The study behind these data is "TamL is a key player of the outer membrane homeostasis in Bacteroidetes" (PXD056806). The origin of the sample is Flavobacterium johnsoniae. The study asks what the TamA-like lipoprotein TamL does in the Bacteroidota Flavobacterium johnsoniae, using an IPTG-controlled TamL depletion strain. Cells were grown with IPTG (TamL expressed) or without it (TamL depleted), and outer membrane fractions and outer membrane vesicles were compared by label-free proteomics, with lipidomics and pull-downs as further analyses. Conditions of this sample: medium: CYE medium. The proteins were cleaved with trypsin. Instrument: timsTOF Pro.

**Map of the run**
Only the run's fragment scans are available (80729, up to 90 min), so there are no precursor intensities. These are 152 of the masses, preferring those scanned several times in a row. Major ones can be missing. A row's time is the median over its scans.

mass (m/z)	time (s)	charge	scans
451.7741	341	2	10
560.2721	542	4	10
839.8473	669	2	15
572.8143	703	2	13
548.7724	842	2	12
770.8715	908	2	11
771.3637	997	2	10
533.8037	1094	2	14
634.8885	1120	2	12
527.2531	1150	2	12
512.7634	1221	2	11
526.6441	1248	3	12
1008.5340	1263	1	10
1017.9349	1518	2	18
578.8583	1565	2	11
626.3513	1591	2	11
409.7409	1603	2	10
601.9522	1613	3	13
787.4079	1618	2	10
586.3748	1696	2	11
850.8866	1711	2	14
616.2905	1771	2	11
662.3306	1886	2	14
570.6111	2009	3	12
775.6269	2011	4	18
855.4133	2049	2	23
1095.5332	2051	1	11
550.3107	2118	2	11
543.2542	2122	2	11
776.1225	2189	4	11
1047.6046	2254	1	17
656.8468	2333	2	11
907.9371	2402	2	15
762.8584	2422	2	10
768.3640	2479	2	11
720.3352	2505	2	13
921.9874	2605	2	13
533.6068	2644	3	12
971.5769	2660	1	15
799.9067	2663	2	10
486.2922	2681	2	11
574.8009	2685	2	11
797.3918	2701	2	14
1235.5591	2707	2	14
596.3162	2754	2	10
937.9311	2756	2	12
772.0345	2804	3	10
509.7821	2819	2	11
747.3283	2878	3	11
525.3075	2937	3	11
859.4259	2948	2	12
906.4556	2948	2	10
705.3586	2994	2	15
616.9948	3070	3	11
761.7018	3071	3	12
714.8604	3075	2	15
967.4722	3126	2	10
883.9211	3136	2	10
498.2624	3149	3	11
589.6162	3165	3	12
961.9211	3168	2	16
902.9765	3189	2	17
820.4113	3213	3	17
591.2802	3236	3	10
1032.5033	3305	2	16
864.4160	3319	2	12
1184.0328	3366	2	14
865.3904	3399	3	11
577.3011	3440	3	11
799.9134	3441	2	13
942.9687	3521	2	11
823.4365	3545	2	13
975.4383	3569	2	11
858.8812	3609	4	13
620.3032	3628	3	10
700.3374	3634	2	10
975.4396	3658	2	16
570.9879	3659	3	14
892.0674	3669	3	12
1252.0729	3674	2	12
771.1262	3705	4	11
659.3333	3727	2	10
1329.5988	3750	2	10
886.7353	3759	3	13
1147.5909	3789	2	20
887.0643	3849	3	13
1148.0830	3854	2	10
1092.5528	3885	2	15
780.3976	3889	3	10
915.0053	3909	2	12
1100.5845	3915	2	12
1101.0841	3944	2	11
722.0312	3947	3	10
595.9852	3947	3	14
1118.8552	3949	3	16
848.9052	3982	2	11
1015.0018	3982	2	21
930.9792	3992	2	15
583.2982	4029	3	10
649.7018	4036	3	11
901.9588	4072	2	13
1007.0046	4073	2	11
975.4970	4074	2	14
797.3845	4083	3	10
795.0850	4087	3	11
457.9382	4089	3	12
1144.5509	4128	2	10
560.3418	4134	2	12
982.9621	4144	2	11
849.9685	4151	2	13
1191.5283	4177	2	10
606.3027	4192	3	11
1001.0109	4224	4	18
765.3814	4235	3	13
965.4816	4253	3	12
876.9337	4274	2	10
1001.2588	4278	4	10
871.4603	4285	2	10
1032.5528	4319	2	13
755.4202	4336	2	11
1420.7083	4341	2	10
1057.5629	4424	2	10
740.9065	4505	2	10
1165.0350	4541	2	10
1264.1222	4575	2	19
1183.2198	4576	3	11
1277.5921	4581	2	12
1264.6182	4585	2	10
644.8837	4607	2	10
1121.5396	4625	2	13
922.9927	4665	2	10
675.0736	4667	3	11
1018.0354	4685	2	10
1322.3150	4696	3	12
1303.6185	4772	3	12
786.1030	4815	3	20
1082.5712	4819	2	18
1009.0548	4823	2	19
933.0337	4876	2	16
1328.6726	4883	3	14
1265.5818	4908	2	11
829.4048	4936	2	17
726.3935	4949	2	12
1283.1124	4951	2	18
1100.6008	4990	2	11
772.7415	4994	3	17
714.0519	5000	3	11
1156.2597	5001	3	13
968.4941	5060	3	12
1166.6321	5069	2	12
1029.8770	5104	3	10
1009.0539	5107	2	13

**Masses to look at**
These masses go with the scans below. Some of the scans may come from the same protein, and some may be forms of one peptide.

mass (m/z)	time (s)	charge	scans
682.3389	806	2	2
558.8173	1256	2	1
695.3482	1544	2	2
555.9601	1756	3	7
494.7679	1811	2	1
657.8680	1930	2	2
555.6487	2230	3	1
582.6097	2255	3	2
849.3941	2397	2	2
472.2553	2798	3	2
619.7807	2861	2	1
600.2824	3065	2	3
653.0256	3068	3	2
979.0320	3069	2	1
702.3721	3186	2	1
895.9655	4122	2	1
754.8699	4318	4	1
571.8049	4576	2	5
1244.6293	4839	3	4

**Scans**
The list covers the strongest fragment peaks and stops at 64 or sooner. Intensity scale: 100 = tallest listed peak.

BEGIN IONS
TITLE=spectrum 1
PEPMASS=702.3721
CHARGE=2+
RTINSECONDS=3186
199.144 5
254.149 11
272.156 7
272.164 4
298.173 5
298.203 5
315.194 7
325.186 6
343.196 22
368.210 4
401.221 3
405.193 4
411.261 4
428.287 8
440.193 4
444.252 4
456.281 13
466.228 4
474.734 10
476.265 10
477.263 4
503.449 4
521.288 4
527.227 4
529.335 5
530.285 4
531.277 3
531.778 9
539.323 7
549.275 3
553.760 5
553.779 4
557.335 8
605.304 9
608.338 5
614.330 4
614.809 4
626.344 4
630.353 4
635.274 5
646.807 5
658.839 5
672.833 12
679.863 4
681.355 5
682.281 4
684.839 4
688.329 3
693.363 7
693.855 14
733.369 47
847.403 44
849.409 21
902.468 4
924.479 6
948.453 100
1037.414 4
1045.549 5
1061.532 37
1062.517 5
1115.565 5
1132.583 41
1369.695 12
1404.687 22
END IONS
Peak annotations: no assignments
Interpretation: unassigned

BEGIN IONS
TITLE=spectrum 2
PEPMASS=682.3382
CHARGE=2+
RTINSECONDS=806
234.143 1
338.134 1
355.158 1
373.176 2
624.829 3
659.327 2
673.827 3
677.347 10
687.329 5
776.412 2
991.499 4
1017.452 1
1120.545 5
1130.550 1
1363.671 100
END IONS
Peak annotations:
| m/z | ion |
|---|---|
| 234.14 | y2+ |
| 677.35 | y6+ |
| 776.41 | y7+ |
| 991.50 | y9+ |
| 1120.55 | y10+ |
| 624.83 | y11++ |
| 373.18 | b3+ |
| 687.33 | b6+ |
| 1017.45 | b9+ |
| 1130.55 | b10+ |
| 659.33 | y6-H2O+ |
| 355.16 | b3-H2O+ |
| 673.83 | prec-NH3++ |
| 1363.67 | prec+ |
Interpretation: DKESQVSNELSK - 99%
Source protein: Ribonuclease Y (rny, A5FNQ7)

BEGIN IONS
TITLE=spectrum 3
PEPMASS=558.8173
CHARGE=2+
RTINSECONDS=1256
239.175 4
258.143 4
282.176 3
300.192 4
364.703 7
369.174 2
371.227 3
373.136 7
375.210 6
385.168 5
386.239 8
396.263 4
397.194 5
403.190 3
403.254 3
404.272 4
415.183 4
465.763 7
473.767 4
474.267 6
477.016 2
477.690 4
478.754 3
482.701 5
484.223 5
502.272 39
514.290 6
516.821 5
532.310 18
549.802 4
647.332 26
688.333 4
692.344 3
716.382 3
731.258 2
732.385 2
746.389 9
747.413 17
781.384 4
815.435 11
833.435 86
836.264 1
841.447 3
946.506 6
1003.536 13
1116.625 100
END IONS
Peak annotations:
| m/z | ion |
|---|---|
| 532.31 | y4+ |
| 647.33 | y5+ |
| 833.44 | y7+ |
| 946.51 | y8+ |
| 473.77 | y8++ |
| 1003.54 | y9+ |
| 502.27 | y9++ |
| 371.23 | b4+ |
| 386.24 | y3-NH3+ |
| 514.29 | y4-H2O+ |
| 364.70 | y6-H2O++ |
| 815.44 | y7-H2O+ |
| 549.80 | prec-H2O++ |
| 1116.63 | prec+ |
| 258.14 | int. GIS |
| 300.19 | int. ISV |
| 373.14 | int. DEQ |
Interpretation: LGISVDEQKK - 99%
Source protein: Iron-regulated ABC transporter membrane component SufB (SAMN05444388_101759, A0A1M6Q7D5)

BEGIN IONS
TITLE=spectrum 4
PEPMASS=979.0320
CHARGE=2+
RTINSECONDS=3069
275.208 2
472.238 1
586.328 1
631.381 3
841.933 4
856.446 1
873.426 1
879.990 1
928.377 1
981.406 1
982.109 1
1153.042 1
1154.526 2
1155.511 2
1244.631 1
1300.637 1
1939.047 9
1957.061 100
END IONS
Peak annotations:
| m/z | ion |
|---|---|
| 275.21 | y2+ |
| 631.38 | y5+ |
| 1244.63 | y11+ |
| 472.24 | b5+ |
| 841.93 | b16++ |
| 1957.06 | prec+ |
Interpretation: EAASILKDANLEAENIKK - 60%
Source protein: Ribonuclease Y (rny, A5FNQ7), if the peptide is right

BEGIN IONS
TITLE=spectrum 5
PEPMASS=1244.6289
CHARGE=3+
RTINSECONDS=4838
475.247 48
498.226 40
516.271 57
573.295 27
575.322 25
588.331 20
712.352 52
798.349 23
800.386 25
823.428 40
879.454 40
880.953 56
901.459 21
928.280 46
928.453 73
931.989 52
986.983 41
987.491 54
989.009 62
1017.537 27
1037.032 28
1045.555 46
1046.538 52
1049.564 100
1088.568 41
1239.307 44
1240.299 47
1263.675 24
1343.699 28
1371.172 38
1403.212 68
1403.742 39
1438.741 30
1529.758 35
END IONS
Peak annotations:
| m/z | ion |
|---|---|
| 475.25 | y4+ |
| 588.33 | y5+ |
| 879.45 | y8+ |
| 1049.56 | y10+ |
| 880.95 | y17++ |
| 1088.57 | y21++ |
| 800.39 | b7+ |
| 928.45 | b9+ |
| 516.27 | y10-H2O++ |
| 823.43 | y16-H2O++ |
| 498.23 | b4-NH3+ |
Interpretation: TQWVGLDGAPETSTLSLNTPINSSNVGLGFSLVNDK - 60%
Source protein: Type IX secretion system membrane protein PorP/SprF (Fjoh_3951, A5FCV6), if the peptide is right

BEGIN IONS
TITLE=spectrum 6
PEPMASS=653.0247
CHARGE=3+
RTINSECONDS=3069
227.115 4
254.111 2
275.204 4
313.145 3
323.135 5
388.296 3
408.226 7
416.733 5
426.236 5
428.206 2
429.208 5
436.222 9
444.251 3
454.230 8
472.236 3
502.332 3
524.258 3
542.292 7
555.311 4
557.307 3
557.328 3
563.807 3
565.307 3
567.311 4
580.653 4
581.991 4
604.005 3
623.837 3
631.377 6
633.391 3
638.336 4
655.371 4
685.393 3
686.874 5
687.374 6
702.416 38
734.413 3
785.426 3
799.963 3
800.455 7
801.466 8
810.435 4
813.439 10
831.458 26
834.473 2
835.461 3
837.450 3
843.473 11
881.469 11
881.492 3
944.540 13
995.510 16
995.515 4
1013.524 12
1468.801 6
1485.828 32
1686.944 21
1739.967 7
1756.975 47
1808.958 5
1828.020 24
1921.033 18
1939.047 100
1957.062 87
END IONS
Peak annotations:
| m/z | ion |
|---|---|
| 275.20 | y2+ |
| 388.30 | y3+ |
| 502.33 | y4+ |
| 631.38 | y5+ |
| 702.42 | y6+ |
| 831.46 | y7+ |
| 944.54 | y8+ |
| 565.31 | y10++ |
| 686.87 | y12++ |
| 1485.83 | y13+ |
| 799.96 | y14++ |
| 843.47 | y15++ |
| 1756.98 | y16+ |
| 1828.02 | y17+ |
| 472.24 | b5+ |
| 1013.52 | b10+ |
| 563.81 | b11++ |
| 685.39 | y6-NH3+ |
| 813.44 | y7-H2O+ |
| 1468.80 | y13-NH3+ |
| 734.41 | y13-H2O++ |
| 834.47 | y15-H2O++ |
| 1739.97 | y16-NH3+ |
| 254.11 | b3-H2O+ |
| 454.23 | b5-H2O+ |
| 567.31 | b6-H2O+ |
| 810.44 | b8-H2O+ |
| 881.47 | b9-H2O+ |
| 995.52 | b10-H2O+ |
| 1957.06 | prec+ |
| 429.21 | int. KDAN |
| 687.37 | y12++ M+1 |
Interpretation: EAASILKDANLEAENIKK - 99%
Source protein: Ribonuclease Y (rny, A5FNQ7)

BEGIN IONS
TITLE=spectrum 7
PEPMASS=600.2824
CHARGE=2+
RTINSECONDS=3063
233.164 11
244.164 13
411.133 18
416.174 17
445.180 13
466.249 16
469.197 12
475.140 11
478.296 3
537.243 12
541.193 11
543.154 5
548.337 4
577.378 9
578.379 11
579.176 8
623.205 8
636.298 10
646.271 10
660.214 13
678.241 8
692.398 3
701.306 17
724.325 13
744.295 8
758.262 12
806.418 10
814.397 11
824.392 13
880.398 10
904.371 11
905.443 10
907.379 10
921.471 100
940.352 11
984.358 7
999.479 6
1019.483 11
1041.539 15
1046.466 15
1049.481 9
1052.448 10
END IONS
Peak annotations:
| m/z | ion |
|---|---|
| 478.30 | y4+ |
| 577.38 | y5+ |
| 692.40 | y6+ |
| 921.47 | y8+ |
| 623.21 | b5+ |
| 1019.48 | y9-NH3+ |
Interpretation: YDDNDVAIFK - 90%
Source protein: Type IX secretion system membrane protein PorP/SprF (Fjoh_3951, A5FCV6)

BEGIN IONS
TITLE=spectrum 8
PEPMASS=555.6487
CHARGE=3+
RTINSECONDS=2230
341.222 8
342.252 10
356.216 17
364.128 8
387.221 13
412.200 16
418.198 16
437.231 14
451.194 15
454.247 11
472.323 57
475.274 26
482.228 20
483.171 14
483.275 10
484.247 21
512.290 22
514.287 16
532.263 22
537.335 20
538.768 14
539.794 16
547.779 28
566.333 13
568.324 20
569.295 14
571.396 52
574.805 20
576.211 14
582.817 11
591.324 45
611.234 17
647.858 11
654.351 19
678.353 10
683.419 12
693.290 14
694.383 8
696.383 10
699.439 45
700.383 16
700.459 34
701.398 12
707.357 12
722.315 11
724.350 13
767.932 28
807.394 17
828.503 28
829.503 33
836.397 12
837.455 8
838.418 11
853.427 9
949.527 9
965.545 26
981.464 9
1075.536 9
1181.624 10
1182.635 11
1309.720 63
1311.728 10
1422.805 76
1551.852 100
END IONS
Peak annotations:
| m/z | ion |
|---|---|
| 472.32 | y4+ |
| 571.40 | y5+ |
| 699.44 | y6+ |
| 828.50 | y7+ |
| 965.55 | y8+ |
| 483.28 | y8++ |
| 1181.62 | y10+ |
| 591.32 | y10++ |
| 1309.72 | y11+ |
| 1422.81 | y12+ |
| 1551.85 | y13+ |
| 356.22 | b3+ |
| 700.38 | b6+ |
| 837.46 | b7+ |
| 547.78 | b9++ |
| 538.77 | b9-H2O++ |
| 701.40 | b12-H2O++ |
| 1182.64 | y10+ M+1 |
Interpretation: IELKSEHEQVILAR - 99%
Source protein: Ribonuclease Y (rny, A5FNQ7)

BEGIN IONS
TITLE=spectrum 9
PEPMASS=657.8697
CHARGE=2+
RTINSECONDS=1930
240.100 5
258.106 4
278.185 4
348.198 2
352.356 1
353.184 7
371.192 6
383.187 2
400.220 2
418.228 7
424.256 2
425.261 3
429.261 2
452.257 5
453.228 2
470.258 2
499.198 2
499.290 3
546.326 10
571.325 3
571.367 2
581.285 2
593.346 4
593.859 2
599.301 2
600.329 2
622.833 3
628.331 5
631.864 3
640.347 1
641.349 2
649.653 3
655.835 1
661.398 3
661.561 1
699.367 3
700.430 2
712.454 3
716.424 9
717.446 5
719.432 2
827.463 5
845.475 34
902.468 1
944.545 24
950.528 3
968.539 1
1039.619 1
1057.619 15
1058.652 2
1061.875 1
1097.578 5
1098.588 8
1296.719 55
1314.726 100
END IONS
Peak annotations:
| m/z | ion |
|---|---|
| 418.23 | y4+ |
| 546.33 | y5+ |
| 716.42 | y7+ |
| 845.48 | y8+ |
| 944.55 | y9+ |
| 1057.62 | y10+ |
| 593.35 | y11++ |
| 258.11 | b2+ |
| 371.19 | b3+ |
| 470.26 | b4+ |
| 599.30 | b5+ |
| 968.54 | b9+ |
| 1097.58 | b10+ |
| 400.22 | y4-H2O+ |
| 827.46 | y8-H2O+ |
| 1039.62 | y10-H2O+ |
| 240.10 | b2-H2O+ |
| 353.18 | b3-H2O+ |
| 452.26 | b4-H2O+ |
| 453.23 | b4-NH3+ |
| 581.29 | b5-H2O+ |
| 950.53 | b9-H2O+ |
| 1314.73 | prec+ |
Interpretation: EQLVEGLKAEAK - 99%
Source protein: Ribonuclease Y (rny, A5FNQ7)

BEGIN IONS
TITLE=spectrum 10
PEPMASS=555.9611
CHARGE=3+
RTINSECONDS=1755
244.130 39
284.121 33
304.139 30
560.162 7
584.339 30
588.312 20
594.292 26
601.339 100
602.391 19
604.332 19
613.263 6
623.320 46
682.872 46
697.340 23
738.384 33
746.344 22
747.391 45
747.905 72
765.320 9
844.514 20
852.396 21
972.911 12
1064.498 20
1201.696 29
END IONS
Peak annotations:
| m/z | ion |
|---|---|
| 602.39 | y5+ |
| 844.51 | y7+ |
| 1201.70 | y10+ |
| 601.34 | y10++ |
| 682.87 | y11++ |
| 747.39 | y12++ |
| 1064.50 | b9+ |
| 738.38 | y12-H2O++ |
| 284.12 | b3-H2O+ |
| 244.13 | int. DK |
Interpretation: TAEYN[+0.9840]NKIEVLDKK - 45%; or TAEYNN[+0.9840]KIEVLDKK - 40%
The fragments leave the site open.
Source protein: Ribonuclease Y (rny, A5FNQ7)

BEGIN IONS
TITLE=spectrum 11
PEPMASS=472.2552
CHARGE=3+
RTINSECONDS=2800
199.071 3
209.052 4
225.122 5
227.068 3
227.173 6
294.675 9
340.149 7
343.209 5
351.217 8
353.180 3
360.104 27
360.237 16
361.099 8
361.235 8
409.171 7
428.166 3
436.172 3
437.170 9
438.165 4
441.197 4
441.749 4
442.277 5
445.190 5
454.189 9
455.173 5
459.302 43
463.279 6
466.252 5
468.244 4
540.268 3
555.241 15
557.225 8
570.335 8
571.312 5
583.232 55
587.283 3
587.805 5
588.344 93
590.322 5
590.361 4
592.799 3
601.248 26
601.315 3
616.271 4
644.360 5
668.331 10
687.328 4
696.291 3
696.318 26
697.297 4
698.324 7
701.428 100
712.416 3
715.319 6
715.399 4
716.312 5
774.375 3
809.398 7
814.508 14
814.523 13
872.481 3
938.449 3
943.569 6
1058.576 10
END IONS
Peak annotations:
| m/z | ion |
|---|---|
| 360.24 | y3+ |
| 459.30 | y4+ |
| 588.34 | y5+ |
| 294.68 | y5++ |
| 701.43 | y6+ |
| 351.22 | y6++ |
| 814.51 | y7+ |
| 943.57 | y8+ |
| 1058.58 | y9+ |
| 601.25 | b5+ |
| 343.21 | y3-NH3+ |
| 442.28 | y4-NH3+ |
| 570.34 | y5-H2O+ |
| 571.31 | y5-NH3+ |
| 463.28 | y8-H2O++ |
| 225.12 | b2-NH3+ |
| 340.15 | b3-NH3+ |
| 454.19 | b4-H2O+ |
| 455.17 | b4-NH3+ |
| 583.23 | b5-H2O+ |
| 696.32 | b6-H2O+ |
| 697.30 | b6-NH3+ |
| 809.40 | b7-H2O+ |
| 938.45 | b8-H2O+ |
| 466.25 | prec-H2O+++ |
| 227.17 | int. II |
| 360.10 | int. DDE |
Interpretation: QIDDEIIEVGKR - 99%
Source protein: Ribonuclease Y (rny, A5FNQ7)

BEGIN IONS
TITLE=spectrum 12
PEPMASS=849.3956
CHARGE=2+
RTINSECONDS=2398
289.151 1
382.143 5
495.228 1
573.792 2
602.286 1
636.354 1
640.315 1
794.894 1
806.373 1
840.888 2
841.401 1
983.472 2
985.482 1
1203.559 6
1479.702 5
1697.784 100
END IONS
Peak annotations:
| m/z | ion |
|---|---|
| 983.47 | y8+ |
| 1203.56 | y10+ |
| 602.29 | y10++ |
| 1479.70 | y12+ |
| 382.14 | b3+ |
| 495.23 | b4+ |
| 840.89 | prec-NH3++ |
| 1697.78 | prec+ |
Interpretation: SMYIGYAYDRETTK - 90%
Source protein: Type IX secretion system membrane protein PorP/SprF (Fjoh_3951, A5FCV6)

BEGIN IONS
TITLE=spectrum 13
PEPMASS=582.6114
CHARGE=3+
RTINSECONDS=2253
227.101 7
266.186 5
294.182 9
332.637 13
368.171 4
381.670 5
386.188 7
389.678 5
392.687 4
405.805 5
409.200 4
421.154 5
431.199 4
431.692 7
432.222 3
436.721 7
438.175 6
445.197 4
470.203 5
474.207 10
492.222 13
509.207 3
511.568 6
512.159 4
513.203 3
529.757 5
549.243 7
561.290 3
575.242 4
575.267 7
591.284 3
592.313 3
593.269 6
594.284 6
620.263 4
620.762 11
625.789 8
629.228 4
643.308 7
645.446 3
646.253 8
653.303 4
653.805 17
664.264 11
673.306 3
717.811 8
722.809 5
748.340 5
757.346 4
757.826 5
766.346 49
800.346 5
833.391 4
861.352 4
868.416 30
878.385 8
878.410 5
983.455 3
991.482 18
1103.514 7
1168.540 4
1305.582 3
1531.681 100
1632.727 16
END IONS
Peak annotations:
| m/z | ion |
|---|---|
| 294.18 | y2+ |
| 643.31 | y5+ |
| 386.19 | y6++ |
| 868.42 | y7+ |
| 983.46 | y8+ |
| 492.22 | y8++ |
| 1168.54 | y10+ |
| 1305.58 | y11+ |
| 653.30 | y11++ |
| 717.81 | y12++ |
| 1531.68 | y13+ |
| 766.35 | y13++ |
| 1632.73 | y14+ |
| 878.41 | b8+ |
| 1103.51 | b10+ |
| 625.79 | b11++ |
| 800.35 | b14++ |
| 757.35 | y13-H2O++ |
| 757.83 | y13-NH3++ |
| 431.20 | b8-NH3++ |
| 227.10 | int. PE |
| 438.18 | int. HQGD |
| 549.24 | int. PEHQG |
| 575.24 | int. PQFSD |
| 664.26 | int. PEHQGD |
Interpretation: LTPEHQGDPQFSDFK - 99%
Source protein: Type IX secretion system membrane protein PorP/SprF (Fjoh_3951, A5FCV6)

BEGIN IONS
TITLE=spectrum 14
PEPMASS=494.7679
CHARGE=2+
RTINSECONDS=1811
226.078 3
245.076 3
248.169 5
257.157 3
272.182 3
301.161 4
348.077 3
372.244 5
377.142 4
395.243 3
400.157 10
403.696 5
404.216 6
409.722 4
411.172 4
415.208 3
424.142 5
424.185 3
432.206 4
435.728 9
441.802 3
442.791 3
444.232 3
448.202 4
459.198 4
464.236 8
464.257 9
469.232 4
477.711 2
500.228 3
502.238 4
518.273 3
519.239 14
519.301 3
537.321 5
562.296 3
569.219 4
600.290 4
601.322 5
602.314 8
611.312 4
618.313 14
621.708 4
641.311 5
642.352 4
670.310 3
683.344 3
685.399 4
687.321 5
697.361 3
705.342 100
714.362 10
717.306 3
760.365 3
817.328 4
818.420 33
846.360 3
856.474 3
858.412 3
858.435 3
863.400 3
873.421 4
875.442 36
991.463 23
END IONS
Compared with scan 3, the neutral mass is about 128.10 Da lighter. Moved by the same mass, divided by the ion's charge: that scan's y4+ to 404.22 (y3+ here), y5+ to 519.24 (y4+ here), y7+ to 705.34 (y6+ here), y8+ to 818.42 (y7+ here), y8++ to 409.72 (y7++ here).
Peak annotations:
| m/z | ion |
|---|---|
| 404.22 | y3+ |
| 519.24 | y4+ |
| 618.31 | y5+ |
| 705.34 | y6+ |
| 818.42 | y7+ |
| 409.72 | y7++ |
| 875.44 | y8+ |
| 714.36 | b7+ |
| 600.29 | y5-H2O+ |
| 687.32 | y6-H2O+ |
| 858.41 | y8-NH3+ |
| 245.08 | int. DE |
Interpretation: LGISVDEQK - 99%
Source protein: Iron-regulated ABC transporter membrane component SufB (SAMN05444388_101759, A0A1M6Q7D5)

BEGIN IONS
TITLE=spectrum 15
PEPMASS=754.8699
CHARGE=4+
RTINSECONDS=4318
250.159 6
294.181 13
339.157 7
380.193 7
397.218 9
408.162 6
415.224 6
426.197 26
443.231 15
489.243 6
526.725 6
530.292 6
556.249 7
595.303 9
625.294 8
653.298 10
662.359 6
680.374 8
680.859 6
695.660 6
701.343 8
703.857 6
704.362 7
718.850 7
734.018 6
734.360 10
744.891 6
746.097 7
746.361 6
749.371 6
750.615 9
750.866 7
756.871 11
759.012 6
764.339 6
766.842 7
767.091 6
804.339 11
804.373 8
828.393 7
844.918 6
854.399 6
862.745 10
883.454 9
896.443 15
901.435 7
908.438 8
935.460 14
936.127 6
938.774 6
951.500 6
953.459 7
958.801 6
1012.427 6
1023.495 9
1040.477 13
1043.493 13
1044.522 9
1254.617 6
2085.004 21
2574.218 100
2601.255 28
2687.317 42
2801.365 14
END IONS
Peak annotations:
| m/z | ion |
|---|---|
| 294.18 | y2+ |
| 1040.48 | y9+ |
| 653.30 | y11++ |
| 2085.00 | y18+ |
| 734.02 | y19+++ |
| 2574.22 | y22+ |
| 2687.32 | y23+ |
| 896.44 | y23+++ |
| 2801.37 | y24+ |
| 718.85 | y25++++ |
| 443.23 | b5+ |
| 749.37 | b21+++ |
| 908.44 | b25+++ |
| 625.29 | y5-H2O+ |
| 426.20 | b5-NH3+ |
| 1254.62 | b12-NH3+ |
| 750.62 | prec-NH3++++ |
| 750.87 | prec-NH3++++ M+1 |
Interpretation: GSANIFNLDPNKLTPEHQGDPQFSDFK - 90%
Source protein: Type IX secretion system membrane protein PorP/SprF (Fjoh_3951, A5FCV6)

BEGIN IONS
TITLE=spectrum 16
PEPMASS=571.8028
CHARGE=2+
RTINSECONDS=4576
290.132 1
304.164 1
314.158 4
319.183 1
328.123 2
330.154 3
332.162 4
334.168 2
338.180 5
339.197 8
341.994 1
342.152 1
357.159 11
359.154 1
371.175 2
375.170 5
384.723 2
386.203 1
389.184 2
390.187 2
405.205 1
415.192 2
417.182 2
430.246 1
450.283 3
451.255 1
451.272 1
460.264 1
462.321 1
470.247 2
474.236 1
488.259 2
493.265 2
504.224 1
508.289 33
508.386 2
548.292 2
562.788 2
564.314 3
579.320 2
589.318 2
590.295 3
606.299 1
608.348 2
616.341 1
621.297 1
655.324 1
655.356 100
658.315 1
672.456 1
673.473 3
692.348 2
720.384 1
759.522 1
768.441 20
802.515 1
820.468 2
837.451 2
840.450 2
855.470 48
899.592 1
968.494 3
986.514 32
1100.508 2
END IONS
Peak annotations:
| m/z | ion |
|---|---|
| 338.18 | y2+ |
| 451.27 | y3+ |
| 508.29 | y4+ |
| 655.36 | y5+ |
| 768.44 | y6+ |
| 384.72 | y6++ |
| 855.47 | y7+ |
| 986.51 | y8+ |
| 375.17 | b4+ |
| 488.26 | b5+ |
| 692.35 | b7+ |
| 968.49 | b9+ |
| 837.45 | y7-H2O+ |
| 357.16 | b4-H2O+ |
| 470.25 | b5-H2O+ |
| 332.16 | int. MSI |
Interpretation: GVMSIFGLYR - 99%
Source protein: Type IX secretion system membrane protein PorP/SprF (Fjoh_3951, A5FCV6)

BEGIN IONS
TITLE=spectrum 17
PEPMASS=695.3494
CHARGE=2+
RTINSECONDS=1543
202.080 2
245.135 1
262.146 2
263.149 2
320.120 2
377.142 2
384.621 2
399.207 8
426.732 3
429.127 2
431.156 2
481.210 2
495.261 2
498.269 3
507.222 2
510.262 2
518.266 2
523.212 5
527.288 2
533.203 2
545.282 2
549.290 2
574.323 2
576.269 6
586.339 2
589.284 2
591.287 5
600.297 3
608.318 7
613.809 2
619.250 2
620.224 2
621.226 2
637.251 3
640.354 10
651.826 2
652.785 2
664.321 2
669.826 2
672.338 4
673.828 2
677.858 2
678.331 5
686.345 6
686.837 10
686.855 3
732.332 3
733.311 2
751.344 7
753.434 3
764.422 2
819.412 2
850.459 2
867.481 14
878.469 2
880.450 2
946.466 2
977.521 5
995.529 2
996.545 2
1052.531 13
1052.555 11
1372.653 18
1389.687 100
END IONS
Peak annotations:
| m/z | ion |
|---|---|
| 262.15 | y2+ |
| 399.21 | y3+ |
| 640.35 | y5+ |
| 753.43 | y6+ |
| 867.48 | y7+ |
| 995.53 | y8+ |
| 498.27 | y8++ |
| 1052.56 | y9+ |
| 608.32 | y10++ |
| 651.83 | y11++ |
| 523.21 | b5+ |
| 637.25 | b6+ |
| 850.46 | y7-NH3+ |
| 977.52 | y8-H2O+ |
| 518.27 | y9-NH3++ |
| 320.12 | b3-H2O+ |
| 377.14 | b4-H2O+ |
| 619.25 | b6-H2O+ |
| 620.22 | b6-NH3+ |
| 732.33 | b7-H2O+ |
| 733.31 | b7-NH3+ |
| 686.35 | prec-H2O++ |
| 686.84 | prec-NH3++ |
| 1389.69 | prec+ |
Interpretation: SSYGQNLLQHSR - 99%
Source protein: Ribonuclease Y (rny, A5FNQ7)

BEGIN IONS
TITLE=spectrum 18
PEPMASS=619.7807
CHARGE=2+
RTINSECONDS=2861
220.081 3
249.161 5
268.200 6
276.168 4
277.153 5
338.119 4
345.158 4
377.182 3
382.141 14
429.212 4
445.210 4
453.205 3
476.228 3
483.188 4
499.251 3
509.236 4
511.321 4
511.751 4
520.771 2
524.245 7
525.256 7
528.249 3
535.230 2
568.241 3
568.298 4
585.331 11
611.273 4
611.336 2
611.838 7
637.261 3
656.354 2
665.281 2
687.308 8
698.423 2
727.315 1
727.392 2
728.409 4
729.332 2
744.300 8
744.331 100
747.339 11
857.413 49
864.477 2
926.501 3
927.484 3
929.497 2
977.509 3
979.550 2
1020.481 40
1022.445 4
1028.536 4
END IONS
Against scan 12, this peptide measures about 459.23 Da lighter. Shared peaks include scan 12's b3+. Moved by the same mass: scan 12's y8+ to 524.25 (y4+ here), y10+ to 744.33 (y6+ here), y12+ to 1020.48 (y8+ here).
Peak annotations:
| m/z | ion |
|---|---|
| 453.21 | y3+ |
| 524.25 | y4+ |
| 687.31 | y5+ |
| 744.33 | y6+ |
| 857.41 | y7+ |
| 429.21 | y7++ |
| 1020.48 | y8+ |
| 382.14 | b3+ |
| 727.32 | y6-NH3+ |
| 611.27 | prec-NH3++ |
| 249.16 | int. YI-CO |
| 277.15 | int. YI |
Interpretation: SMYIGYAYDR - 99%
Source protein: Type IX secretion system membrane protein PorP/SprF (Fjoh_3951, A5FCV6)

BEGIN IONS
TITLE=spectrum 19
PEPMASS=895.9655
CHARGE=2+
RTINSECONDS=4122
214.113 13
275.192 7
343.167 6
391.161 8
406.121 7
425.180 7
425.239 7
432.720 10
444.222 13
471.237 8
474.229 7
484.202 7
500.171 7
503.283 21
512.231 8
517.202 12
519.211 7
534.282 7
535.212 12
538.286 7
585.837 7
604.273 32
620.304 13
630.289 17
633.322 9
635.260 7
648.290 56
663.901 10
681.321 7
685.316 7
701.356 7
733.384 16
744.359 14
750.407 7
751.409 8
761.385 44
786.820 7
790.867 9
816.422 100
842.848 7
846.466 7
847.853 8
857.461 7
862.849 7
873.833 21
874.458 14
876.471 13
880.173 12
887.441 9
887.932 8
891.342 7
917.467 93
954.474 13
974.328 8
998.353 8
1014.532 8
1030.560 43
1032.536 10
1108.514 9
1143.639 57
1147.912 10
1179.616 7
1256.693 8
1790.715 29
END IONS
Peak annotations:
| m/z | ion |
|---|---|
| 503.28 | y4+ |
| 816.42 | y8+ |
| 917.47 | y9+ |
| 1030.56 | y10+ |
| 1143.64 | y11+ |
| 750.41 | y14++ |
| 535.21 | b5+ |
| 761.39 | b7+ |
| 874.46 | b8+ |
| 1032.54 | b10+ |
| 517.20 | b5-H2O+ |
| 630.29 | b6-H2O+ |
| 744.36 | b7-NH3+ |
| 1014.53 | b10-H2O+ |
| 733.38 | a7+ |
| 391.16 | int. FQD |
Interpretation: SGFQDIIITGGAQEINK - 99%
Source protein: 3-oxoacyl-[acyl-carrier-protein] synthase 1 (SAMN05444388_101843, A0A1M5HFP8)

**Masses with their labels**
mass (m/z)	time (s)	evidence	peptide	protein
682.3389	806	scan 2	DKESQVSNELSK	rny
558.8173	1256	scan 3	LGISVDEQKK	Iron-regulated ABC transporter membrane component SufB (A0A1M6Q7D5)
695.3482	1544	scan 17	SSYGQNLLQHSR	rny
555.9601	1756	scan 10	TAEYN[+0.9840]NKIEVLDKK (site uncertain)	rny
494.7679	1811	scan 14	LGISVDEQK	Iron-regulated ABC transporter membrane component SufB (A0A1M6Q7D5)
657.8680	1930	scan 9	EQLVEGLKAEAK	rny
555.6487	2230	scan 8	IELKSEHEQVILAR	rny
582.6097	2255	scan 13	LTPEHQGDPQFSDFK	Type IX secretion system membrane protein PorP/SprF (A5FCV6)
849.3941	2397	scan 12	SMYIGYAYDRETTK	Type IX secretion system membrane protein PorP/SprF (A5FCV6)
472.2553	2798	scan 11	QIDDEIIEVGKR	rny
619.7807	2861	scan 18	SMYIGYAYDR	Type IX secretion system membrane protein PorP/SprF (A5FCV6)
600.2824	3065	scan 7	YDDNDVAIFK	Type IX secretion system membrane protein PorP/SprF (A5FCV6)
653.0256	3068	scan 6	EAASILKDANLEAENIKK	rny
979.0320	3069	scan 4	EAASILKDANLEAENIKK (uncertain)	rny, if the peptide is right
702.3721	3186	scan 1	unassigned	-
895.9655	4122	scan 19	SGFQDIIITGGAQEINK	3-oxoacyl-[acyl-carrier-protein] synthase 1 (A0A1M5HFP8)
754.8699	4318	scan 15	GSANIFNLDPNKLTPEHQGDPQFSDFK	Type IX secretion system membrane protein PorP/SprF (A5FCV6)
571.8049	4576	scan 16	GVMSIFGLYR	Type IX secretion system membrane protein PorP/SprF (A5FCV6)
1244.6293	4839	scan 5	TQWVGLDGAPETSTLSLNTPINSSNVGLGFSLVNDK (uncertain)	Type IX secretion system membrane protein PorP/SprF (A5FCV6), if the peptide is right

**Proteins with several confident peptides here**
- Scans 2, 6, 8, 9, 10, 11 and 17: 7 peptides of Ribonuclease Y (rny, A5FNQ7). These scans cover residues 38-55, 66-79, 92-103, 115-128, 156-167, 293-304 and 329-340 of its 519 residues. Scan 4 may belong here too.
- Scans 3 and 14: 2 peptides of Iron-regulated ABC transporter membrane component SufB (SAMN05444388_101759, A0A1M6Q7D5). These scans cover residues 114-123 of its 482 residues.
- Scans 7, 12, 13, 15, 16 and 18: 6 peptides of Type IX secretion system membrane protein PorP/SprF (Fjoh_3951, A5FCV6). These scans cover residues 42-51, 118-144, 177-186 and 260-273 of its 303 residues. Scan 5 may belong here too.